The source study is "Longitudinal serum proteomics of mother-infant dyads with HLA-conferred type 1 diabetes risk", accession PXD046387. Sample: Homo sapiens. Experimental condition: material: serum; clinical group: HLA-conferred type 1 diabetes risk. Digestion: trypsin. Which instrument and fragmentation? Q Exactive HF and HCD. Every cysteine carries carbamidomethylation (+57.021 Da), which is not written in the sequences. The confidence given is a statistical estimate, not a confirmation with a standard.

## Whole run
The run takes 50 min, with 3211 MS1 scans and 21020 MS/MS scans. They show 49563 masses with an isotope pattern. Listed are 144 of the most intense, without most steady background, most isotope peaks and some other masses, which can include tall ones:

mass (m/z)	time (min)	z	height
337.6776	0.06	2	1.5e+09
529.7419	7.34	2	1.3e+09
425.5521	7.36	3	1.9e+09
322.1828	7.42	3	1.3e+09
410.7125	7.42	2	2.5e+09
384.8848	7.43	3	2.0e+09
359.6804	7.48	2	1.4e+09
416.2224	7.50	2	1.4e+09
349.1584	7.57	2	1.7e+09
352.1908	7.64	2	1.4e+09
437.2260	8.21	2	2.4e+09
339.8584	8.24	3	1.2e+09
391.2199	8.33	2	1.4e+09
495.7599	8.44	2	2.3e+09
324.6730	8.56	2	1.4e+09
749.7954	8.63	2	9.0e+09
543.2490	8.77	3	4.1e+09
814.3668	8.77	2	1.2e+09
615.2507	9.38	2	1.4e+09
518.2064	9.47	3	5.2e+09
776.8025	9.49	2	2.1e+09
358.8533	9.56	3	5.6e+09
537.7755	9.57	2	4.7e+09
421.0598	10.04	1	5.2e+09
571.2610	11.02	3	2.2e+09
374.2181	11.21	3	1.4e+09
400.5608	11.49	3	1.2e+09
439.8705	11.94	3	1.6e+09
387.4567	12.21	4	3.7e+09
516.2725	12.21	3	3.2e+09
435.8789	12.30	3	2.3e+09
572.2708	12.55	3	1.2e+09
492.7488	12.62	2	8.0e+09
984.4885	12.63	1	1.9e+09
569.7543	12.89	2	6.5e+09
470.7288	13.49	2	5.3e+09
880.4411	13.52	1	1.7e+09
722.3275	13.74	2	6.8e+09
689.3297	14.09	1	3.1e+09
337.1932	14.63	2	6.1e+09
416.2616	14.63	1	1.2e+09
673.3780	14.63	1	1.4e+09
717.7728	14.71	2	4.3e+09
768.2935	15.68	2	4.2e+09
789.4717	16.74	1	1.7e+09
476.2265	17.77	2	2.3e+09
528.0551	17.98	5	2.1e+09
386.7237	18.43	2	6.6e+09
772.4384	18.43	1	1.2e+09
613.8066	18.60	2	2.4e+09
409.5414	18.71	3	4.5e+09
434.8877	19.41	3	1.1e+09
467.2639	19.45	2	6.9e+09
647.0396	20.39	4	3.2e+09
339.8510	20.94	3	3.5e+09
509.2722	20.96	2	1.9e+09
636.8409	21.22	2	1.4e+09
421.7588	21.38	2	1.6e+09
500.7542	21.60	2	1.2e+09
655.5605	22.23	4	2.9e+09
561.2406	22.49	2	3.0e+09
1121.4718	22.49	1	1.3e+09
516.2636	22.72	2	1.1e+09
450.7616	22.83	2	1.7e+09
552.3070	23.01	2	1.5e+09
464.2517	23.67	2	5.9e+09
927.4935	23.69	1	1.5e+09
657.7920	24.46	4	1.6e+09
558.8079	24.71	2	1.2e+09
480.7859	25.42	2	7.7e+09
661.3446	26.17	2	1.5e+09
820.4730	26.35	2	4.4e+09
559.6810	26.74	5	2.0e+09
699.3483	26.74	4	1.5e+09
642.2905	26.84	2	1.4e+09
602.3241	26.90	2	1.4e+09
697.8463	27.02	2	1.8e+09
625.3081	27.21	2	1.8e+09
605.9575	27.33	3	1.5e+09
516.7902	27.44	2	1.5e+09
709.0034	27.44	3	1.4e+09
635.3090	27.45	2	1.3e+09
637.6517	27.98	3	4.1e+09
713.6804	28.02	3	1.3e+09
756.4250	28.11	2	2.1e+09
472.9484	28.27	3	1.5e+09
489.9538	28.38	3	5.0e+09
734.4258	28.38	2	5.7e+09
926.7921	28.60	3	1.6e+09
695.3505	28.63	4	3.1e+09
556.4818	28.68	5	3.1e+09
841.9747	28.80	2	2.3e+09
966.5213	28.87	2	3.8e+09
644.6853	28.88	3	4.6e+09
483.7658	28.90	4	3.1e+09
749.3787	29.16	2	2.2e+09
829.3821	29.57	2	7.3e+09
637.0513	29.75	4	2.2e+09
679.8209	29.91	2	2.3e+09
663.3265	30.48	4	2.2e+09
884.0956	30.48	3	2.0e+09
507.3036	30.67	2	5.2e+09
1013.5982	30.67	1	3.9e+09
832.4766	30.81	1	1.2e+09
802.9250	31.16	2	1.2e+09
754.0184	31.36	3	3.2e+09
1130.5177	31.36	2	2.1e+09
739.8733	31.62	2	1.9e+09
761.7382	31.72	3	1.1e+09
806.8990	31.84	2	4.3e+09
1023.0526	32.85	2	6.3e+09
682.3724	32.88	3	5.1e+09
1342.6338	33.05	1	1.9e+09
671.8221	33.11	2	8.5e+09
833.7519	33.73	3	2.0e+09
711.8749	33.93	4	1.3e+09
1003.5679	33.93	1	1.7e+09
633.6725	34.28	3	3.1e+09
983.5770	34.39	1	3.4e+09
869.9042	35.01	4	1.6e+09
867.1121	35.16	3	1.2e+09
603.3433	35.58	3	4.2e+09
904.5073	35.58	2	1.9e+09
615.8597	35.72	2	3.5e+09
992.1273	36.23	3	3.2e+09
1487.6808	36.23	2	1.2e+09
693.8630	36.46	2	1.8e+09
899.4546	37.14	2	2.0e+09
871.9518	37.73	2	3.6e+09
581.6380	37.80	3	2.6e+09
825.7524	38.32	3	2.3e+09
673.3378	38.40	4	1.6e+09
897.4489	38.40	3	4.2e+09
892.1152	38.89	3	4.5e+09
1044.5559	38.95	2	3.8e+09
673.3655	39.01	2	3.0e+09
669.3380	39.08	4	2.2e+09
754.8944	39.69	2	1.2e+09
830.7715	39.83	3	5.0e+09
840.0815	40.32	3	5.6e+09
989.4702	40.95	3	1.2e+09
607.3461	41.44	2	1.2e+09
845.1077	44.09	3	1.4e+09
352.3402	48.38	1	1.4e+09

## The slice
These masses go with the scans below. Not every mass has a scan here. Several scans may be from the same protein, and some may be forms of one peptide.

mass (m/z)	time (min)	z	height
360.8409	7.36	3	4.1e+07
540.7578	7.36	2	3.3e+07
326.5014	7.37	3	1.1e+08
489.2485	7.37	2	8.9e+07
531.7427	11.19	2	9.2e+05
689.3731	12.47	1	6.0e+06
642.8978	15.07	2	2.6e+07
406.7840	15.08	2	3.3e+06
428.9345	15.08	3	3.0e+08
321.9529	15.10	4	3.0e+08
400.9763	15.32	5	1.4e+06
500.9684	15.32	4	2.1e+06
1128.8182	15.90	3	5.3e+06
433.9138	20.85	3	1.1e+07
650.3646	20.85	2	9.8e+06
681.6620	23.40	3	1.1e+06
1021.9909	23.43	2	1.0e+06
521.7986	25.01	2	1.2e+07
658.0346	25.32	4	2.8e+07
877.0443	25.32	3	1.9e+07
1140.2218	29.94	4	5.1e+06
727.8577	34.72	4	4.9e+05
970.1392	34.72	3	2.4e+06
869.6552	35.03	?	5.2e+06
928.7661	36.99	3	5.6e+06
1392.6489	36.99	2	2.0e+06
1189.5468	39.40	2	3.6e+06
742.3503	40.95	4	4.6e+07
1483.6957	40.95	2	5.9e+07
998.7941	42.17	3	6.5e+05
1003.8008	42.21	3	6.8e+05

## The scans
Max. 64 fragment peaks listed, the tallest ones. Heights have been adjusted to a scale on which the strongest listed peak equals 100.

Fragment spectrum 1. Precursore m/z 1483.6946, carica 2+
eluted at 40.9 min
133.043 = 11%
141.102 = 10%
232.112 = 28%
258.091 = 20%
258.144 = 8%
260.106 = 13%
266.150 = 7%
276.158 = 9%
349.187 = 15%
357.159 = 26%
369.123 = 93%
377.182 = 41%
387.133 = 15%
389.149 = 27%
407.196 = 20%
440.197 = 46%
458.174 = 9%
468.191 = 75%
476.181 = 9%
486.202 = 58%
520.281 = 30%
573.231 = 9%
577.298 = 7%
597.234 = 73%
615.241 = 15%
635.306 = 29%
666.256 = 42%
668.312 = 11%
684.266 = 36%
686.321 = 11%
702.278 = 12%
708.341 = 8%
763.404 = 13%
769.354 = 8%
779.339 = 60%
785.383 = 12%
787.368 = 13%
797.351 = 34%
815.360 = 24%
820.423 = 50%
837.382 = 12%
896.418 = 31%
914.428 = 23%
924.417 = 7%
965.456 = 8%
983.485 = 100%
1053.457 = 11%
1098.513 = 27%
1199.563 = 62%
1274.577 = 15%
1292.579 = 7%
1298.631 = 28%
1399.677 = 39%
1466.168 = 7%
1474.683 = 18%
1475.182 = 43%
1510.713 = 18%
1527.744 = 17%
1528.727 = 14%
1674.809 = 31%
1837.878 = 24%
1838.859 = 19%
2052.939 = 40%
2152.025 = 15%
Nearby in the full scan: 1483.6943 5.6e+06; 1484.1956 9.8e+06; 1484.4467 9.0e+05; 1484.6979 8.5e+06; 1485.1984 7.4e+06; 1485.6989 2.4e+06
Peak annotations:
133.04	imm(C(cam))
232.11	int(CV-CO)
258.09	int(PC)
258.14	y2-H2O
260.11	int(CV)
276.16	y2
349.19	int(YGK)
357.16	int(PCV)
369.12	b3-H2O
377.18	int(FQT)
387.13	b3
389.15	int(CVE)
407.20	y3
468.19	b4-H2O
476.18	int(CVES)
486.20	b4
520.28	y4
573.23	int(PCVES)
597.23	b5-H2O
615.24	b5
635.31	y5
684.27	b6-H2O
686.32	int(PCVESL)
702.28	b6
763.40	y6
787.37	a7
797.35	b7-H2O
815.36	b7
820.42	y7
896.42	b8-H2O
914.43	b8
983.49	y8
1098.51	y9
1199.56	y10
1274.58	b11-H2O
1292.58	b11
1298.63	y11
1399.68	y12
1474.68	precursor-H2O²⁺
1475.18	precursor-NH3²⁺
1510.71	y13-NH3
1527.74	y13
1674.81	y14
1837.88	y15
2052.94	y17
2152.03	y18
Peptide: EPCVESLVSQYFQTVTDYGKDLMEK
Confidence: 0.99
Source protein: Apolipoprotein A-II (APOA2, P02652)

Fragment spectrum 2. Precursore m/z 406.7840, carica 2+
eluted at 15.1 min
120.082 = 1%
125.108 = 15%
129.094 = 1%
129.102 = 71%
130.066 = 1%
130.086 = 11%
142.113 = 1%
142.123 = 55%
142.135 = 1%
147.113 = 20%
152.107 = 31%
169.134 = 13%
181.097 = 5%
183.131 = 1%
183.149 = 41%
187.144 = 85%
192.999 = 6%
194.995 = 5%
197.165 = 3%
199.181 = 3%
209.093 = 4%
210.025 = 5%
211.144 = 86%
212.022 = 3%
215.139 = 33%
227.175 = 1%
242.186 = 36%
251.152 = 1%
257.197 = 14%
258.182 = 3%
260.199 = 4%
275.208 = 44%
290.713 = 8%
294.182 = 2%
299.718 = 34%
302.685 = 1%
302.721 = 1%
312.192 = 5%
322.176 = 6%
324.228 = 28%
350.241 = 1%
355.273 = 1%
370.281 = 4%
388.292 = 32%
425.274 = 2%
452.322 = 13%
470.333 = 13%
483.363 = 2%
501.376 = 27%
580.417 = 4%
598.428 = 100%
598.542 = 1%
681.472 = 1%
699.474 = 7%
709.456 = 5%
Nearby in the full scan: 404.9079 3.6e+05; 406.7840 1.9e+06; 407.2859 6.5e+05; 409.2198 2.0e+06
Peak annotations:
129.10	y1-H2O
130.09	y1-NH3
147.11	y1
183.15	int(PL-CO)
187.14	a2
199.18	int(LI-CO)
211.14	int(PL)
215.14	b2
227.18	int(LI)
242.19	int(IK)
257.20	y2-H2O
258.18	y2-NH3
275.21	y2
294.18	b3-H2O
299.72	y5²⁺
312.19	b3
324.23	int(PLI)
350.24	y6²⁺
355.27	int(LIK)
370.28	y3-H2O
388.29	y3
425.27	b4
452.32	int(PLIK)
483.36	y4-H2O
501.38	y4
598.43	y5
681.47	y6-H2O
699.47	y6
Peptide: LTPLIKK
Confidence: 0.99
Source protein: Apolipoprotein A-II (APOA2, P02652) (or a close relative)

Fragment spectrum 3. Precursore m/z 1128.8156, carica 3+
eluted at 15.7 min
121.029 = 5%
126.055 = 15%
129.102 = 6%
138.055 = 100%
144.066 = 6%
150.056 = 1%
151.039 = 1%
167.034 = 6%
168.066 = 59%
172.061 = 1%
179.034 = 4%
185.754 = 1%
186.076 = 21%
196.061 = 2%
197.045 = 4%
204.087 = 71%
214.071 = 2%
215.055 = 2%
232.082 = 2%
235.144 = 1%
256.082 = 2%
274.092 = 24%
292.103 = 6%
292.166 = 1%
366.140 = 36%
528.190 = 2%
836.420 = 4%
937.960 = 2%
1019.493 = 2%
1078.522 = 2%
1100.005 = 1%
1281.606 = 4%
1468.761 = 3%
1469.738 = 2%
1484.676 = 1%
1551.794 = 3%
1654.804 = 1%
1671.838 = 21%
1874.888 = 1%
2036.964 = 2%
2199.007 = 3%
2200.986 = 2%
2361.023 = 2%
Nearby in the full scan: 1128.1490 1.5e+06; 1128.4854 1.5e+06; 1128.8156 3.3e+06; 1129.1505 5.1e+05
Peak annotations: no assignments
Peptide: unidentified

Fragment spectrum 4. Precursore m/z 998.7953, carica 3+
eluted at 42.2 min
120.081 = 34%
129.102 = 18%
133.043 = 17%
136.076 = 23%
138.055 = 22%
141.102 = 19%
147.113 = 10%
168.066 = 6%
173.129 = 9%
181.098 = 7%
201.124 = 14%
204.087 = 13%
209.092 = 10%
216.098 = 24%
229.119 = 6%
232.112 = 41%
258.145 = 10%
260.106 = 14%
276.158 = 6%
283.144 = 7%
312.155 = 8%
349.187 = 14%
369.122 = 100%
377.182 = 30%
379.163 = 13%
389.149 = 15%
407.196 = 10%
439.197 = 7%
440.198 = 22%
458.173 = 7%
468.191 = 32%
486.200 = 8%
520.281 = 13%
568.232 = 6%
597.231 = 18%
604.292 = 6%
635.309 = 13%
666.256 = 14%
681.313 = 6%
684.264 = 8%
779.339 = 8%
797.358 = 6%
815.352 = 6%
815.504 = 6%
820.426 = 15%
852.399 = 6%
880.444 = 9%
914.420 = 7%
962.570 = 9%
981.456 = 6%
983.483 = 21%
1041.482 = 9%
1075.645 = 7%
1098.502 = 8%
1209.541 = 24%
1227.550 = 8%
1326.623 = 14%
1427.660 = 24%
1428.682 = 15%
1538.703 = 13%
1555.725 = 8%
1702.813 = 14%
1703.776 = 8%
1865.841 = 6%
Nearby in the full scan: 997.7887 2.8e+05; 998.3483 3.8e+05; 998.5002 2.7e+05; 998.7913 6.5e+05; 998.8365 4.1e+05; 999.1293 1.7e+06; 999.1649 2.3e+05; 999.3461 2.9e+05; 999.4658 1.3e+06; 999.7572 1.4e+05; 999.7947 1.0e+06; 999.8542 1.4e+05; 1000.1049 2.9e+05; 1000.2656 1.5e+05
Against scan 1, the neutral mass is about 27.99 Da heavier. Recurring here: scan 1's b8, y2, y3, y4, y5, y7, y8 and y9. Shifted by that mass: that scan's y10 to 1227.55, y11 to 1326.62, y12 to 1427.66, y13 to 1555.73, y14 to 1702.81.
Peak annotations:
120.08	imm(F)
129.10	y1-H2O
133.04	imm(C(cam))
136.08	imm(Y)
147.11	y1
173.13	int(SL-CO)
201.12	int(SL)
209.09	b2-H2O
216.10	int(SQ)
229.12	int(VE)
232.11	int(CV-CO)
258.15	y2-H2O
260.11	int(CV)
276.16	y2
349.19	int(YGK)
369.12	b3-H2O
377.18	int(FQT)
379.16	int(SQY)
389.15	int(CVE)
407.20	y3
439.20	int(QYF)
468.19	b4-H2O
486.20	b4
520.28	y4
597.23	b5-H2O
635.31	y5
684.26	b6-H2O
797.36	b7-H2O
815.35	b7
820.43	y7
914.42	b8
983.48	y8
1098.50	y9
1209.54	y10-H2O
1227.55	y10
1326.62	y11
1427.66	y12
1538.70	y13-NH3
1555.73	y13
1702.81	y14
1865.84	y15
Peptide: EPCVESLVSQYFQTVT(+27.99)DYGKDLMEK
Confidence: 0.90
Source protein: Apolipoprotein A-II (APOA2, P02652)

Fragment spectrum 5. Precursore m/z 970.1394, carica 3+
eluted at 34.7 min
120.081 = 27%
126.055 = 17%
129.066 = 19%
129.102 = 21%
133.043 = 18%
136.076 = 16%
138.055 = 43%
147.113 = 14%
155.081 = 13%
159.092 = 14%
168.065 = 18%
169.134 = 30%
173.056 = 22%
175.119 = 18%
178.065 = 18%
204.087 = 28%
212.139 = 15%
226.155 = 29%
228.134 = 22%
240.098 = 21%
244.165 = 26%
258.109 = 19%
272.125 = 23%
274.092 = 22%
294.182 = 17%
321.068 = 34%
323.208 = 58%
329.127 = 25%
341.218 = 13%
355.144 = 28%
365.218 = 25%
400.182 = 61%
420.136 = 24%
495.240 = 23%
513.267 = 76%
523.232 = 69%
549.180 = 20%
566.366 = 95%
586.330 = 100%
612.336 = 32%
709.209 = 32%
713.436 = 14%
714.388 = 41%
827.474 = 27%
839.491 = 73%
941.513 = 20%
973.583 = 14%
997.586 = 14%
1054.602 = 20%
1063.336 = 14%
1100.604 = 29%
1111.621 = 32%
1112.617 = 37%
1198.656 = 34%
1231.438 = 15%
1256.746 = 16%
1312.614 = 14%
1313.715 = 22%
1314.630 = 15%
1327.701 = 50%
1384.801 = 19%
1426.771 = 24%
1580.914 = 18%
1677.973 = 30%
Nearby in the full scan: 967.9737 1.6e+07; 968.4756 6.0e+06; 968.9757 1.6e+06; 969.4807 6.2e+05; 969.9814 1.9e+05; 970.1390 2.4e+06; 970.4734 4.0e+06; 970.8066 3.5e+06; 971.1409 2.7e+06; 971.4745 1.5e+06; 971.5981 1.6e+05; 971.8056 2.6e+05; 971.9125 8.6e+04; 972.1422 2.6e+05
Peak annotations:
120.08	imm(F)
129.10	y1-H2O
133.04	a1
147.11	y1
226.16	y2-H2O
228.13	int(VAG)
244.17	y2
294.18	int(PPV)
321.07	b2
323.21	int(PPK)
329.13	int(CPA)
355.14	int(CPP)
365.22	int(APPV)
420.14	b3
523.23	int(PPCPA)
549.18	b4
566.37	y5
709.21	b5
713.44	y6
839.49	y16²⁺
973.58	y8
1063.34	b8
1100.60	y21²⁺
1231.44	b10
1256.75	y11
1384.80	y13
1580.91	y15
1677.97	y16
Peptide: CCVECPPCPAPPVAGPSVFLFPPKPK
Confidence: 0.98
Source protein: Immunoglobulin heavy constant gamma 2 (IGHG2, P01859)

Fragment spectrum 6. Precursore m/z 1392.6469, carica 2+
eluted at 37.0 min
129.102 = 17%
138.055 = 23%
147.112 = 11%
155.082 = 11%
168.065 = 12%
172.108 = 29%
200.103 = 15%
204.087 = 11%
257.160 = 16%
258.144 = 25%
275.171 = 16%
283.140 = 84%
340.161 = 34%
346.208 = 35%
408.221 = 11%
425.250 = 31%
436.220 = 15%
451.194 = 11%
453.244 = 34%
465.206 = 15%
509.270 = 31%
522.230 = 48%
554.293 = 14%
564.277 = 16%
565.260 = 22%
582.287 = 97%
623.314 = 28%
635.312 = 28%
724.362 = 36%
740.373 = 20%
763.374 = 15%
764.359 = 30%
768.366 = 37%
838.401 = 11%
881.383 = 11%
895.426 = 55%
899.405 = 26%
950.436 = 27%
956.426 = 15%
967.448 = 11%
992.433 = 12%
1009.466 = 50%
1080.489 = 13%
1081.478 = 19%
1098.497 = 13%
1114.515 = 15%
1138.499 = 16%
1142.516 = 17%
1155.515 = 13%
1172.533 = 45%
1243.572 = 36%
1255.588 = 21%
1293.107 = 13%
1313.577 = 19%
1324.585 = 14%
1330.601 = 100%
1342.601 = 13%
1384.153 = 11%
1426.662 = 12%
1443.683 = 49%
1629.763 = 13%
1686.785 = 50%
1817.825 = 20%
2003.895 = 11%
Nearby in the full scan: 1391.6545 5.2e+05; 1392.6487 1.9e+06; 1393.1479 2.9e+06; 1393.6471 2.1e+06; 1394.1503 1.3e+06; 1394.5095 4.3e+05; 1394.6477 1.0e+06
Peak annotations:
129.10	y1-H2O
147.11	y1
155.08	int(PG)
172.11	a2
200.10	b2
257.16	y2-H2O
258.14	y2-NH3
275.17	y2
283.14	int(PGQ)
340.16	int(PGQG)
346.21	y3
453.24	int(PGQGL)
465.21	b5-NH3
509.27	y4
522.23	b6-NH3
582.29	int(PGQGLE)
623.31	y5
635.31	b7-NH3
724.36	y6
763.37	b8-H2O
764.36	b8-NH3
838.40	y7
895.43	y8
950.44	b9-NH3
992.43	y9-NH3
1009.47	y9
1080.49	b10-H2O
1081.48	b10-NH3
1098.50	b10
1114.52	y19-H2O²⁺
1138.50	b11-NH3
1155.52	b11
1172.53	y10
1243.57	y11
1293.11	y23²⁺
1313.58	y12-NH3
1324.59	b12-NH3
1330.60	y12
1426.66	y13-NH3
1443.68	y13
1629.76	y14
1686.79	y15
1817.83	y16
2003.90	y17
Peptide: QAPGQGLEWMGWISAYNGNTNYAQK
Confidence: 0.99
Source protein: Immunoglobulin heavy variable 1-18 (IGHV1-18, A0A0C4DH31)

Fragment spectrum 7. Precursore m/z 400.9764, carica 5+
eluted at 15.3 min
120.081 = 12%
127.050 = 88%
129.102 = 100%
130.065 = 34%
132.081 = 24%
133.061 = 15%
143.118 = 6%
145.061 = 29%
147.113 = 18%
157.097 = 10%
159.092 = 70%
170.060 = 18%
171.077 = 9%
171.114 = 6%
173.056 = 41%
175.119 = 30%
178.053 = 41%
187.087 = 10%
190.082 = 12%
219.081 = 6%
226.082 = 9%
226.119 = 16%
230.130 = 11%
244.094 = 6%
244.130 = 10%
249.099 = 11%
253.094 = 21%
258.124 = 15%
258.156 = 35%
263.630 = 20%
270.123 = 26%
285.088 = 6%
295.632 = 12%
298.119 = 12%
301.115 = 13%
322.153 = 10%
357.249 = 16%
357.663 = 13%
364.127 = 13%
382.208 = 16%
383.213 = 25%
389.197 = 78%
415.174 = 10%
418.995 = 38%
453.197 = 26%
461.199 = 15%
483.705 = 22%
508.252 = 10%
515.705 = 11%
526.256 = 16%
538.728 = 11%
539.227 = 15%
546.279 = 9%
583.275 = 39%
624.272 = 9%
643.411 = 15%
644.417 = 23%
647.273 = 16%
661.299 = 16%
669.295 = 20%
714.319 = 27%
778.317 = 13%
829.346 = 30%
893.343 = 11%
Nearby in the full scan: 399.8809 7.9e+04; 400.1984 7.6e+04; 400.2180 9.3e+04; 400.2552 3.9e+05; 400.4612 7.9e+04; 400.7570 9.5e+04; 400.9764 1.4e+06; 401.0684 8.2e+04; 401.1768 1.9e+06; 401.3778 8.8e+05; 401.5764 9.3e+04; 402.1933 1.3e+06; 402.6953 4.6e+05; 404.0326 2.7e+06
Peak annotations:
143.12	a2
159.09	imm(W)
171.11	b2
175.12	y1
258.16	y2-CH4SO
263.63	y4-CH4SO²⁺
295.63	y4²⁺
322.15	y2
389.20	y3-CH4SO
453.20	y3
483.71	y8-CH4SO²⁺
515.71	y8²⁺
526.26	y4-CH4SO
583.28	y5-CH4SO
647.27	y5
669.30	b11-NH3²⁺
714.32	y6-CH4SO
778.32	y6
829.35	y7-CH4SO
893.34	y7
Peptide: IGDQWDKQHDMGHMM(+15.99)R
Confidence: 0.85
Lower-ranked matches: IGDQWDKQHDMGHM(+15.99)MR (0.15)
The fragments leave the site open.
Source protein: Fibronectin (FN1, P02751)

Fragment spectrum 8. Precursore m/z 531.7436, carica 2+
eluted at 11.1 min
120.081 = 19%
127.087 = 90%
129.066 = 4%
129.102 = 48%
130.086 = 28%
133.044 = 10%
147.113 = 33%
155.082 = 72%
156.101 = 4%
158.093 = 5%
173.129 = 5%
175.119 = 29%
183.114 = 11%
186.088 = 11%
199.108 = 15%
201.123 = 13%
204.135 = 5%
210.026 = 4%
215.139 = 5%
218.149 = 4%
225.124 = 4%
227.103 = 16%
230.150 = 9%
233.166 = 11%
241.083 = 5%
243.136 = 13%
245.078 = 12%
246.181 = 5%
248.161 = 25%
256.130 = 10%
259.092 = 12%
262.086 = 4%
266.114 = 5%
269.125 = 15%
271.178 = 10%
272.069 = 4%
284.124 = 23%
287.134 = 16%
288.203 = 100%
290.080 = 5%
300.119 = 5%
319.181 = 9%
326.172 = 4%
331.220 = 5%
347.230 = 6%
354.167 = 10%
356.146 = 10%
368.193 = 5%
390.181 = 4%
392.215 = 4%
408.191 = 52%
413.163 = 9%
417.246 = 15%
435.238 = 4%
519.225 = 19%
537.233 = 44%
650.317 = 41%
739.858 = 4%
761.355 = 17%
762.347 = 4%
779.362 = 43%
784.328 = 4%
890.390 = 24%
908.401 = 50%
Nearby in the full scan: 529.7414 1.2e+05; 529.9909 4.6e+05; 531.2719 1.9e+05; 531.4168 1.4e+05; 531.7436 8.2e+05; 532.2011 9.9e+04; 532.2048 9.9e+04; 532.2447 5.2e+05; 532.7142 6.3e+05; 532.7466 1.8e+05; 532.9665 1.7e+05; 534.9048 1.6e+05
Peak annotations:
127.09	a2
129.10	y1-H2O
130.09	y1-NH3
133.04	imm(C(cam))
147.11	y1
155.08	b2
199.11	int(PE-CO)
215.14	int(EI-CO)
225.12	int(EI-H2O)
227.10	int(PE)
230.15	y2-H2O
241.08	int(EE-H2O)
243.14	int(EI)
248.16	y2
256.13	a3
259.09	int(EE)
262.09	int(CT)
266.11	b3-H2O
272.07	int(EC-H2O)
284.12	b3
290.08	int(EC)
356.15	int(PEE)
390.18	y6²⁺
408.19	y3
413.16	b4
519.23	y4-H2O
537.23	y4
650.32	y5
761.36	y6-H2O
779.36	y6
890.39	y7-H2O
908.40	y7
Peptide: GPEEIECTK
Confidence: 0.99
Source protein: Beta-2-glycoprotein 1 (APOH, P02749)

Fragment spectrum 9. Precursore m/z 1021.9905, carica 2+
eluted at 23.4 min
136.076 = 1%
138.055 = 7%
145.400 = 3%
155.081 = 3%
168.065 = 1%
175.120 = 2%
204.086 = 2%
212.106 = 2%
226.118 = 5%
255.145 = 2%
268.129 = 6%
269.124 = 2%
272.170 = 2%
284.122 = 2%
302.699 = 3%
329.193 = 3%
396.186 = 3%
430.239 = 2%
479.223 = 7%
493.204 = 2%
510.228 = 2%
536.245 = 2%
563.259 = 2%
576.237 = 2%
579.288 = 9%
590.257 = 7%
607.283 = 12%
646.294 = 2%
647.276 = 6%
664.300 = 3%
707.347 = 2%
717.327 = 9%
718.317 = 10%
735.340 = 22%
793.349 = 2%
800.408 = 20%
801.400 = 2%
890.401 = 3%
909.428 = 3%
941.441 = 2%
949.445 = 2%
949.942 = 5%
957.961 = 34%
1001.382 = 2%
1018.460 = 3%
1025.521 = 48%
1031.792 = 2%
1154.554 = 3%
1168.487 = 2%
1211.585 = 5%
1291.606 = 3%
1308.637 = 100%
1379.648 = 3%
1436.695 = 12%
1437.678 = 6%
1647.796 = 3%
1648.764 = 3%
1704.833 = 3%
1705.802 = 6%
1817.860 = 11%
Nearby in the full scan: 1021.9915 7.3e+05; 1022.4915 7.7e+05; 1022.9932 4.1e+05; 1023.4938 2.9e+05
Peak annotations:
155.08	int(GP)
175.12	y1
226.12	b3
255.15	y2-NH3
268.13	int(GPP(+15.99))
269.12	int(GPN)
272.17	y2
284.12	int(PGE)
329.19	y3
396.19	b5
430.24	y4
479.22	int(PP(+15.99)GPN)
510.23	int(P(+15.99)GPNGA)
536.25	int(PP(+15.99)GPNG)
579.29	a7
590.26	b7-NH3
607.28	b7
646.29	b8-H2O
647.28	b8-NH3
664.30	b8
707.35	a9
717.33	b9-H2O
718.32	b9-NH3
735.34	b9
800.41	y7
909.43	y18²⁺
949.45	y19-NH3²⁺
957.96	y19²⁺
1018.46	b12
1025.52	y9
1154.55	y10
1211.59	y11
1291.61	y12-NH3
1308.64	y12
1436.70	y14
1647.80	y16
1704.83	y17
1817.86	y18
Peptide: AGPP(+15.99)GPNGAPGEPQPCLTGPR
Confidence: 0.90
Source protein: Ficolin-2 (FCN2, Q15485)

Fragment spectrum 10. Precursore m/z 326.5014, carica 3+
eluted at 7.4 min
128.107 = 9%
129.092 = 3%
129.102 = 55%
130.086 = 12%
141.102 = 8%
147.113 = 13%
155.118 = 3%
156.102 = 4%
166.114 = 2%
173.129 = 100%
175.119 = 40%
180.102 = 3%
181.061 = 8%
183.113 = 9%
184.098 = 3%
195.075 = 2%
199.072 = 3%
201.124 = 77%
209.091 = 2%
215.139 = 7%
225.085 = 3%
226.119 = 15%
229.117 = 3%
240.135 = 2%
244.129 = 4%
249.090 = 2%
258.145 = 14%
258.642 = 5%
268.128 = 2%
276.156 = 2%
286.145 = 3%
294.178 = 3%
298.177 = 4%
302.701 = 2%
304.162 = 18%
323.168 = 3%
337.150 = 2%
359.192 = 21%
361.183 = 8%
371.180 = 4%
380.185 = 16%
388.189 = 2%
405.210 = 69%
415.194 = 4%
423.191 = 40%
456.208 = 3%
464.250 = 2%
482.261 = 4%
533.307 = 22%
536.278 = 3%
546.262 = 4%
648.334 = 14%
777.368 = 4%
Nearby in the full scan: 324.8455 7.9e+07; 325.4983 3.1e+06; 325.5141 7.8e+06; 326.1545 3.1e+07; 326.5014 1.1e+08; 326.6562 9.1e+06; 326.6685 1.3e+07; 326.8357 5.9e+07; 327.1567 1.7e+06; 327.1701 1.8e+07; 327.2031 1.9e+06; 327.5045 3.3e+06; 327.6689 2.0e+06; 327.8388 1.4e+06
Peak annotations:
173.13	a2
175.12	y1
183.11	b2-H2O
201.12	b2
244.13	int(DK)
258.64	y4-NH3²⁺
304.16	y2
359.19	int(KTE)
380.19	y6-H2O²⁺
405.21	y3
533.31	y4
648.33	y5
777.37	y6
Peptide: SLEDKTER
Confidence: 0.99
Source protein: Prothrombin (F2, P00734)

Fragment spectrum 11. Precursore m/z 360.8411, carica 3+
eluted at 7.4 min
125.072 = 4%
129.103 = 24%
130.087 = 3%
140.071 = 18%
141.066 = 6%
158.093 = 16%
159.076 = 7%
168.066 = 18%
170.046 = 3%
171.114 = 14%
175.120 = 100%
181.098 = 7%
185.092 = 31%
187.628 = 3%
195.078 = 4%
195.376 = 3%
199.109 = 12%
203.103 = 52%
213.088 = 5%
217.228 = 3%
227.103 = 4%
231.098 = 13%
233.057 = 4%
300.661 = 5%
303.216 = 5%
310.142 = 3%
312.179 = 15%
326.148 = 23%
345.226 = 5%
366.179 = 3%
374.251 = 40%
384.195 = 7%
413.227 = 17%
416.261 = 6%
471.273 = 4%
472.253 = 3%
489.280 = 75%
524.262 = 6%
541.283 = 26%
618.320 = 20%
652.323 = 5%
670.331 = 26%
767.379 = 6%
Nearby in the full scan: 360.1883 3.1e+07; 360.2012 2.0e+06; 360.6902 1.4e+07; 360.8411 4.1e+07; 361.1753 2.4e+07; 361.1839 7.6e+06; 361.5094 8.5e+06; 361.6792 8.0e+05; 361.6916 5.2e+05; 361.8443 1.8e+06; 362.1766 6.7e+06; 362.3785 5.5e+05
Peak annotations:
158.09	y1-NH3
171.11	int(PT-CO)
175.12	y1
181.10	int(PT-H2O)
185.09	a2
195.08	b2-H2O
199.11	int(PT)
213.09	b2
227.10	int(PE)
312.18	y2
384.20	y6²⁺
413.23	y3
524.26	y4-NH3
541.28	y4
652.32	y5-H2O
670.33	y5
767.38	y6
Peptide: DPTPEQTHR
Confidence: 0.99
Source protein: Alpha-2-antiplasmin (SERPINF2, P08697)

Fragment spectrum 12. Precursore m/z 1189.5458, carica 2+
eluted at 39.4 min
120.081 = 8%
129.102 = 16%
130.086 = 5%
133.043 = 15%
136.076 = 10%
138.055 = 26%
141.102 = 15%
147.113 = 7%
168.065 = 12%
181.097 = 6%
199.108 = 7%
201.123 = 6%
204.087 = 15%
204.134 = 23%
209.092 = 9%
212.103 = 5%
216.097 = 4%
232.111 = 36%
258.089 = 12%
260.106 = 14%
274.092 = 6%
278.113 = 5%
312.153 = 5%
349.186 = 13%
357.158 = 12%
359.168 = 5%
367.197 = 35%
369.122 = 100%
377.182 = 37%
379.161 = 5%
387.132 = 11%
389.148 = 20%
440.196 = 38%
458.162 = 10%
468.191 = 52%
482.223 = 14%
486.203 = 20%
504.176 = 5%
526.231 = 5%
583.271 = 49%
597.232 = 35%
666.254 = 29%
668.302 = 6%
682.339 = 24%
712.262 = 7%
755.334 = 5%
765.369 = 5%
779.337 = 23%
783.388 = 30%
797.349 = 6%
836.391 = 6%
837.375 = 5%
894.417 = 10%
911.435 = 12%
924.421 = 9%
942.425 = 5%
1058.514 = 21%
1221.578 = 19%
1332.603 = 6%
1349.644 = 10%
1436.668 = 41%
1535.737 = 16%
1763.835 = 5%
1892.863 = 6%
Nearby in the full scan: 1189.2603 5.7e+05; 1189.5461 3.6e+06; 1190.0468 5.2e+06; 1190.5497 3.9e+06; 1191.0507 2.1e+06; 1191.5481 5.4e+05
Compared with scan 4, this peptide measures about 616.29 Da lighter. Shared peaks include scan 4's b4 and y1. Moved by the same mass: scan 4's y7 to 204.13 (y2 here), y8 to 367.20 (y3 here), y9 to 482.22 (y4 here).
Peak annotations:
120.08	imm(F)
129.10	y1-H2O
130.09	y1-NH3
133.04	imm(C(cam))
136.08	imm(Y)
147.11	y1
199.11	a2
201.12	int(TV)
204.13	y2
209.09	b2-H2O
216.10	int(SQ)
232.11	int(CV-CO)
258.09	int(PC)
260.11	int(CV)
349.19	y3-H2O
357.16	int(PCV)
359.17	int(FQT-H2O)
367.20	y3
369.12	b3-H2O
377.18	int(FQT)
379.16	int(SQY)
387.13	b3
389.15	int(CVE)
468.19	b4-H2O
482.22	y4
486.20	b4
504.18	int(CVES(+27.99))
526.23	int(SQYF)
583.27	y5
597.23	b5-H2O
682.34	y6
712.26	b6-H2O
783.39	y7
894.42	y8-NH3
924.42	b8-H2O
942.43	b8
1058.51	y9
1221.58	y10
1332.60	y11-NH3
1349.64	y11
1436.67	y12
1535.74	y13
1763.84	y15
Peptide: EPCVES(+27.99)LVSQYFQTVTDYGK
Confidence: 0.90
Source protein: Apolipoprotein A-II (APOA2, P02652)

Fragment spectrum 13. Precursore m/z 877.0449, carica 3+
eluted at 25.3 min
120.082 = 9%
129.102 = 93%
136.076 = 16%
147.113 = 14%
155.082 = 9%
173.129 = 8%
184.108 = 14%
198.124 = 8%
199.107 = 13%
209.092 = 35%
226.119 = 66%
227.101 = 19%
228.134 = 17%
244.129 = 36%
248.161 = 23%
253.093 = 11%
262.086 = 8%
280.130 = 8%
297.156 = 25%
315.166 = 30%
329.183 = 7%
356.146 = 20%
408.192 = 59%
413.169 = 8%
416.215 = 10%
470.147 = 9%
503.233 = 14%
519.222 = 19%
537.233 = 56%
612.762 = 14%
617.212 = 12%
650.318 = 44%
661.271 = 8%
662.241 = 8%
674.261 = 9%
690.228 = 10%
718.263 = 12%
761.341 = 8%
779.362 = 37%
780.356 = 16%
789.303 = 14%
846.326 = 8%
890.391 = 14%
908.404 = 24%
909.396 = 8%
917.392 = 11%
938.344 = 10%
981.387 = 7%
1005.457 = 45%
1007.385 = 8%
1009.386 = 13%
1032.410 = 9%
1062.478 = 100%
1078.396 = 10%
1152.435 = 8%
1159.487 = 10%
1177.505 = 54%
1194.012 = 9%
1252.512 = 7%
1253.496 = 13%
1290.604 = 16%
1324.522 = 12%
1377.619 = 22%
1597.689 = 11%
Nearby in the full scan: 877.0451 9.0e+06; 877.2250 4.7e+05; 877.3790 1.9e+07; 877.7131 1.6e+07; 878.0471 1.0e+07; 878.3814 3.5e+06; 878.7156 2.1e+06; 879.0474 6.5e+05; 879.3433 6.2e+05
Against scan 8, the neutral mass is about 1566.64 Da heavier. Recurring here: that scan's y1, y2, y3, y4, y5, y6 and y7.
Peak annotations:
120.08	imm(F)
129.10	y1-H2O
136.08	imm(Y)
147.11	y1
155.08	int(GP)
226.12	b2-H2O
227.10	b2-NH3
244.13	b2
248.16	y2
253.09	int(HD)
262.09	int(CT)
297.16	b3-H2O
315.17	b3
356.15	int(PEE)
408.19	y3
413.17	int(GPEE)
416.22	b4
470.15	int(GCHD)
503.23	y8²⁺
519.22	y4-H2O
537.23	y4
650.32	y5
661.27	b12-H2O²⁺
779.36	y6
890.39	y7-H2O
908.40	y7
917.39	b8
1005.46	y8
1062.48	y9
1159.49	y10-H2O
1177.51	y10
1252.51	b11
1377.62	y12
Peptide: DKATFGCHDGYSLDGPEEIECTK
Confidence: 0.99
Source protein: Beta-2-glycoprotein 1 (APOH, P02749)

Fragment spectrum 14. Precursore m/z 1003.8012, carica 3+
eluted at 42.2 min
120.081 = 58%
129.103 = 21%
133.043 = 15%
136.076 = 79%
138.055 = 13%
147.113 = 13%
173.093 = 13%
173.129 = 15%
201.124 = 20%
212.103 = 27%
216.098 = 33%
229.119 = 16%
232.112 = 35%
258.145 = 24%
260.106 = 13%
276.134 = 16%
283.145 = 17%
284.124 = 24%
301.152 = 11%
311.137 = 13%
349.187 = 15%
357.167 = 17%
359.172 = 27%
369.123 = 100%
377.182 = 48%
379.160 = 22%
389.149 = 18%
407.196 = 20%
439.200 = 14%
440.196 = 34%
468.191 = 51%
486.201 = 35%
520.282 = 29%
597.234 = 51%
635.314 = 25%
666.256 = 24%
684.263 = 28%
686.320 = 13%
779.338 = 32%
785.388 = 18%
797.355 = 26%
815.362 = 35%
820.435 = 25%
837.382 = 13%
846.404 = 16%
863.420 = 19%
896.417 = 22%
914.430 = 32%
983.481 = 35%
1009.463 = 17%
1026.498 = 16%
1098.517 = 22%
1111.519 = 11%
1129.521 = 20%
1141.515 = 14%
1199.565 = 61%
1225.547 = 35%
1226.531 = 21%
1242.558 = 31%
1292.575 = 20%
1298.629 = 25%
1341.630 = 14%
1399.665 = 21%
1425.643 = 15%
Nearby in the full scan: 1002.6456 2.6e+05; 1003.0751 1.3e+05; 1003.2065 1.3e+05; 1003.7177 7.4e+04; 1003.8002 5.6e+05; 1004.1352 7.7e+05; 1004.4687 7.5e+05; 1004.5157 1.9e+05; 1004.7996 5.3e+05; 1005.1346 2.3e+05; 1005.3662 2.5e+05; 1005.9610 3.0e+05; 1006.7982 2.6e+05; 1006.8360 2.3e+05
Relative to scan 1, this peptide measures about 43.01 Da heavier. Shared peaks include scan 1's b4, b7, b8, b11, y3, y4 and y5. Moved by the same mass: scan 1's y7 to 863.42, y8 to 1026.50, y9 to 1141.52, y10 to 1242.56, y11 to 1341.63.
Peak annotations:
120.08	imm(F)
129.10	y1-H2O
133.04	imm(C(cam))
136.08	imm(Y)
147.11	y1
173.13	int(SL-CO)
201.12	int(SL)
216.10	int(SQ)
229.12	int(VE)
232.11	int(CV-CO)
258.15	y2-H2O
260.11	int(CV)
276.13	int(FQ)
283.15	int(YF-CO)
311.14	int(YF)
359.17	int(FQT-H2O)
369.12	b3-H2O
377.18	int(FQT)
379.16	int(SQY)
389.15	int(CVE)
407.20	y3
439.20	int(QYF)
468.19	b4-H2O
486.20	b4
520.28	y4
597.23	b5-H2O
635.31	y5
684.26	b6-H2O
686.32	int(PCVESL)
797.36	b7-H2O
815.36	b7
846.40	y7-NH3
863.42	y7
896.42	b8-H2O
914.43	b8
1009.46	y8-NH3
1026.50	y8
1111.52	b10-H2O
1129.52	b10
1141.52	y9
1225.55	y10-NH3
1242.56	y10
1292.58	b11
1341.63	y11
1425.64	y12-NH3
Peptide: EPCVESLVSQYFQTVTDYGK(+43.01)DLMEK
Confidence: 0.90
Source protein: Apolipoprotein A-II (APOA2, P02652)

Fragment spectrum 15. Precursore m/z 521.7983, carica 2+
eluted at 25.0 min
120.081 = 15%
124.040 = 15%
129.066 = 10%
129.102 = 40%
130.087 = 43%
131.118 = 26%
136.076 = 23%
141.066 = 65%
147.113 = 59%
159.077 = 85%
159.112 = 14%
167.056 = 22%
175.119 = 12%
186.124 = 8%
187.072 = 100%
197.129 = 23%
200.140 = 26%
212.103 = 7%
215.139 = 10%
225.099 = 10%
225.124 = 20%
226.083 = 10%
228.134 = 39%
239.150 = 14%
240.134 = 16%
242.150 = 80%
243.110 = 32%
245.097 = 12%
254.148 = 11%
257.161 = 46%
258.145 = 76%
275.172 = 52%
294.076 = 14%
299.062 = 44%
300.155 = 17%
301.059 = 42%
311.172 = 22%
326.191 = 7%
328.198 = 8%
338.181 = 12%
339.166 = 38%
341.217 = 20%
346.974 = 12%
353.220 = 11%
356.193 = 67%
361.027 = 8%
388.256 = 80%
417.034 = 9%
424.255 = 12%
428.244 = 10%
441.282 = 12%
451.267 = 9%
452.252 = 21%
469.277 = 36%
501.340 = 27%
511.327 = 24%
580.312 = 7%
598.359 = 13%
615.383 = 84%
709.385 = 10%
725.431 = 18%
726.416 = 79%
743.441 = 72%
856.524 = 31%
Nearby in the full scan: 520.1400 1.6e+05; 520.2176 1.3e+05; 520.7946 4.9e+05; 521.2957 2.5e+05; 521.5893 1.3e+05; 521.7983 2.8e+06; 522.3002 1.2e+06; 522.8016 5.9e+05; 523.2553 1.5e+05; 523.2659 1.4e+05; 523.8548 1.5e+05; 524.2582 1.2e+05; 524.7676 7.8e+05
Peak annotations:
129.10	y1-H2O
130.09	y1-NH3
147.11	y1
159.08	a2
187.07	b2
200.14	int(NI-CO)
228.13	int(NI)
242.15	int(IQ)
243.11	int(QN)
257.16	y2-H2O
258.15	y2-NH3
275.17	y2
300.16	b3
341.22	int(NIL)
356.19	int(IQN)
388.26	y3
469.28	int(IQNI)
501.34	y4
598.36	y5-NH3
615.38	y5
726.42	y6-NH3
743.44	y6
856.52	y7
Peptide: GEIQNILQK
Confidence: 0.99
Source protein: Plasma kallikrein (KLKB1, P03952)

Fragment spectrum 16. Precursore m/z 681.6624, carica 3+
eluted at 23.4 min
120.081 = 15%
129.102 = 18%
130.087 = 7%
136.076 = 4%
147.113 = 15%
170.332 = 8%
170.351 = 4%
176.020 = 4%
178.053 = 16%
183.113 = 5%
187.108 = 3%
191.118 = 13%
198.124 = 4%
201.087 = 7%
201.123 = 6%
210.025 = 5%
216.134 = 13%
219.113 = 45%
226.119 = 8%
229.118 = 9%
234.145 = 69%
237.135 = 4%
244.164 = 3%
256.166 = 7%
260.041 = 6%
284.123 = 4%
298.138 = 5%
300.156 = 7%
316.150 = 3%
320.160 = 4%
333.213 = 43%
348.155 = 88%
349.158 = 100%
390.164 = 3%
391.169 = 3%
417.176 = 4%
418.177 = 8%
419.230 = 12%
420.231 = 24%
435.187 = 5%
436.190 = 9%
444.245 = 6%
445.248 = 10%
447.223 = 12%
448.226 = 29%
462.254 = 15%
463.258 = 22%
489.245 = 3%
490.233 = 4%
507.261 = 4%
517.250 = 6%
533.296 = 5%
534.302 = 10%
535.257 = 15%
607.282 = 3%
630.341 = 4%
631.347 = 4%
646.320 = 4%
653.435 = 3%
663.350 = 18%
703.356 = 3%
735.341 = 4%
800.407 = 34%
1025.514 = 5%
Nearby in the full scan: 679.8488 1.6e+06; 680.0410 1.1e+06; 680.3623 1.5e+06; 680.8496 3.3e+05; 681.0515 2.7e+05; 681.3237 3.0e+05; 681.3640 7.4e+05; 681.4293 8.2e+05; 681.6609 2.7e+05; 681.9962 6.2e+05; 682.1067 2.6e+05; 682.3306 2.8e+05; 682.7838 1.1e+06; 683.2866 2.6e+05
Peak annotations:
198.12	a3
226.12	b3
607.28	b7
703.36	y6
735.34	b9
800.41	y7
1025.51	y9
Peptide: AGPP(+15.99)GPNGAPGEPQPCLTGPR
Confidence: 0.35
Source protein: Ficolin-2 (FCN2, Q15485), if the peptide is right

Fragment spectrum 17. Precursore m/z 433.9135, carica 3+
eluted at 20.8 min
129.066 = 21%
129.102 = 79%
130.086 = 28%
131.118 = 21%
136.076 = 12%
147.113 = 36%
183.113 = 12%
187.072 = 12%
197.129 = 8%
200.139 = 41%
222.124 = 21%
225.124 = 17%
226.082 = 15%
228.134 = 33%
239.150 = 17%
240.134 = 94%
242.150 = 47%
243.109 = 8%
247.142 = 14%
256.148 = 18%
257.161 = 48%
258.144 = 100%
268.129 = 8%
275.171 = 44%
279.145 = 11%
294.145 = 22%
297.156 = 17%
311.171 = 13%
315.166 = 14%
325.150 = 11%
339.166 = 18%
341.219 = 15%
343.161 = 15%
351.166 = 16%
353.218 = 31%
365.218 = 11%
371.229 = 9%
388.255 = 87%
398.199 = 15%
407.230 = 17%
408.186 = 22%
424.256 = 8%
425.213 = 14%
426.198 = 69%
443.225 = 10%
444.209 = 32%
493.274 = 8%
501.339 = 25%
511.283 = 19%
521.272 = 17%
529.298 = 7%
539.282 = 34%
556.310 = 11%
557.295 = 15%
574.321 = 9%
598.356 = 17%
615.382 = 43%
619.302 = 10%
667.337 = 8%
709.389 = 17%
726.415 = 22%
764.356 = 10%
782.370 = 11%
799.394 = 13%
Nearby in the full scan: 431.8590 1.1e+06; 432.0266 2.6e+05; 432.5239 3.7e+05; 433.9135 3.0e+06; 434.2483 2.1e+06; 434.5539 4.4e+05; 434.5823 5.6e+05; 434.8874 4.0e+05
Against scan 15, this peptide measures about 257.14 Da heavier. Shared peaks include scan 15's y1, y2, y3, y4 and y5. Shifted by that mass: scan 15's b2 to 444.21 (b4 here), b3 to 557.30 (b5 here).
Peak annotations:
129.10	y1-H2O
130.09	y1-NH3
147.11	y1
187.07	int(GE)
200.14	int(NI-CO)
228.13	int(NI)
240.13	b2-H2O
242.15	int(IQ)
243.11	int(QN)
257.16	y2-H2O
258.14	b2
275.17	y2
297.16	b3-H2O
315.17	b3
341.22	int(NIL)
371.23	y3-NH3
388.26	y3
426.20	b4-H2O
444.21	b4
501.34	y4
529.30	a5
539.28	b5-H2O
557.30	b5
598.36	y5-NH3
615.38	y5
667.34	b6-H2O
726.42	y6-NH3
782.37	b7-NH3
799.39	b7
Peptide: EKGEIQNILQK
Confidence: 0.99
Source protein: Plasma kallikrein (KLKB1, P03952)

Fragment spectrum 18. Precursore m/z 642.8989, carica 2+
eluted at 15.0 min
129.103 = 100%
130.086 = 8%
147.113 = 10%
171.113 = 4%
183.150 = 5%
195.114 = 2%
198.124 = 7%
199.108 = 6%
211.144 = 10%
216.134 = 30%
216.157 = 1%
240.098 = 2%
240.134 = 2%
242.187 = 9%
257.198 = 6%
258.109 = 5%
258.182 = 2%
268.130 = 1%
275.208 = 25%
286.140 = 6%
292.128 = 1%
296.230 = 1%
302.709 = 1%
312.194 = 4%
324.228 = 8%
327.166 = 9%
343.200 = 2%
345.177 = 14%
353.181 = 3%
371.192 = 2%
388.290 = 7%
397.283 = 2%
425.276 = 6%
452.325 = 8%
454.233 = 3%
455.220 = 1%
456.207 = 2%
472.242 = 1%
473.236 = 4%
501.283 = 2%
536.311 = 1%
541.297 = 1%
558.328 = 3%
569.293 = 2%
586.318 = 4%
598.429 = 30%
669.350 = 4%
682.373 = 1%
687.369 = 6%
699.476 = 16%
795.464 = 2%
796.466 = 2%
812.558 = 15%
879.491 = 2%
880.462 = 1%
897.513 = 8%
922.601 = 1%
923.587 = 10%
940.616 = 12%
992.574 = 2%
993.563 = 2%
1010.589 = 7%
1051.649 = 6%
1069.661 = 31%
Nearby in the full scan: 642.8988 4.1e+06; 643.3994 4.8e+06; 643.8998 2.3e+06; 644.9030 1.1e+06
Compared with scan 2, this peptide measures about 472.23 Da heavier. The two peak together, so the shorter may have broken off the longer in the ion source. Recurring here: that scan's y1, y2, y3, y5 and y6. Moved by the same mass: scan 2's b2 to 687.37 (b6 here).
Peak annotations:
129.10	y1-H2O
130.09	y1-NH3
147.11	y1
183.15	int(PL-CO)
198.12	b2-H2O
199.11	b2-NH3
211.14	int(PL)
216.13	b2
240.10	int(EQ-H2O)
242.19	int(IK)
257.20	y2-H2O
258.11	int(EQ)
258.18	y2-NH3
275.21	y2
312.19	int(LTP)
324.23	int(PLI)
327.17	b3-H2O
343.20	int(QLT)
345.18	b3
353.18	int(EQL-H2O)
371.19	int(EQL)
388.29	y3
425.28	int(LTPL)
452.33	int(PLIK)
455.22	b4-H2O
456.21	b4-NH3
472.24	int(EQLT)
473.24	b4
558.33	a5
569.29	b5-NH3
586.32	b5
598.43	y5
669.35	b6-H2O
687.37	b6
699.48	y6
812.56	y7
879.49	b8-H2O
922.60	y8-H2O
923.59	y8-NH3
940.62	y8
992.57	b9-H2O
993.56	b9-NH3
1010.59	b9
1051.65	y9-H2O
1069.66	y9
Peptide: SKEQLTPLIKK
Confidence: 0.99
Source protein: Apolipoprotein A-II (APOA2, P02652)

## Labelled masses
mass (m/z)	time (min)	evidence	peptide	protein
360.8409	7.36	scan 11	DPTPEQTHR	SERPINF2
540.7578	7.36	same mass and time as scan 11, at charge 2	DPTPEQTHR	SERPINF2
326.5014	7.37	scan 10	SLEDKTER	F2
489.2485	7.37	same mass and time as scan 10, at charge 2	SLEDKTER	F2
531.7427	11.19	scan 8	GPEEIECTK	APOH
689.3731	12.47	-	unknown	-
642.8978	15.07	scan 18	SKEQLTPLIKK	APOA2
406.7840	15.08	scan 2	LTPLIKK	APOA2 (or a close relative)
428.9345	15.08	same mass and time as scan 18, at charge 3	SKEQLTPLIKK	APOA2
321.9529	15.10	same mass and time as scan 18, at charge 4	SKEQLTPLIKK	APOA2
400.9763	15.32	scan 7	IGDQWDKQHDMGHMM(+15.99)R (site uncertain)	FN1
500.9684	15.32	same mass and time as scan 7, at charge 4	IGDQWDKQHDMGHMM(+15.99)R (site uncertain)	FN1
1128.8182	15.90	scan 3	unknown	-
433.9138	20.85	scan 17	EKGEIQNILQK	KLKB1
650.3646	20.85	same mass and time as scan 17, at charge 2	EKGEIQNILQK	KLKB1
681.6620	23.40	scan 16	AGPP(+15.99)GPNGAPGEPQPCLTGPR (only a guess)	FCN2, if the peptide is right
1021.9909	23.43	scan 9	AGPP(+15.99)GPNGAPGEPQPCLTGPR	FCN2
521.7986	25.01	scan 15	GEIQNILQK	KLKB1
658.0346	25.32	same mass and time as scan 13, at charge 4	DKATFGCHDGYSLDGPEEIECTK	APOH
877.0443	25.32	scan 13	DKATFGCHDGYSLDGPEEIECTK	APOH
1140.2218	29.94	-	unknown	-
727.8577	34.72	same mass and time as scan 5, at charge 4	CCVECPPCPAPPVAGPSVFLFPPKPK	IGHG2
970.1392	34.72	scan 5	CCVECPPCPAPPVAGPSVFLFPPKPK	IGHG2
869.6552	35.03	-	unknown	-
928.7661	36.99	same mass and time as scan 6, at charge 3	QAPGQGLEWMGWISAYNGNTNYAQK	IGHV1-18
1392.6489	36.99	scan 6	QAPGQGLEWMGWISAYNGNTNYAQK	IGHV1-18
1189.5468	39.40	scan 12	EPCVES(+27.99)LVSQYFQTVTDYGK	APOA2
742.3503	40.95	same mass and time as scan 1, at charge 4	EPCVESLVSQYFQTVTDYGKDLMEK	APOA2
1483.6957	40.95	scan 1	EPCVESLVSQYFQTVTDYGKDLMEK	APOA2
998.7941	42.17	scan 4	EPCVESLVSQYFQTVT(+27.99)DYGKDLMEK	APOA2
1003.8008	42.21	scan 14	EPCVESLVSQYFQTVTDYGK(+43.01)DLMEK	APOA2

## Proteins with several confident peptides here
- Scans 1, 2, 4, 12, 14 and 18: 4 peptides of Apolipoprotein A-II (APOA2, P02652). These scans cover residues 27-51 and 68-78 of its 100 residues. 1 of the peptides could also come from a close relative.
- Scans 8 and 13: 2 peptides of Beta-2-glycoprotein 1 (APOH, P02749). These scans cover residues 228-250 of its 345 residues.
- Scans 15 and 17: 2 peptides of Plasma kallikrein (KLKB1, P03952). These scans cover residues 527-537 of its 638 residues.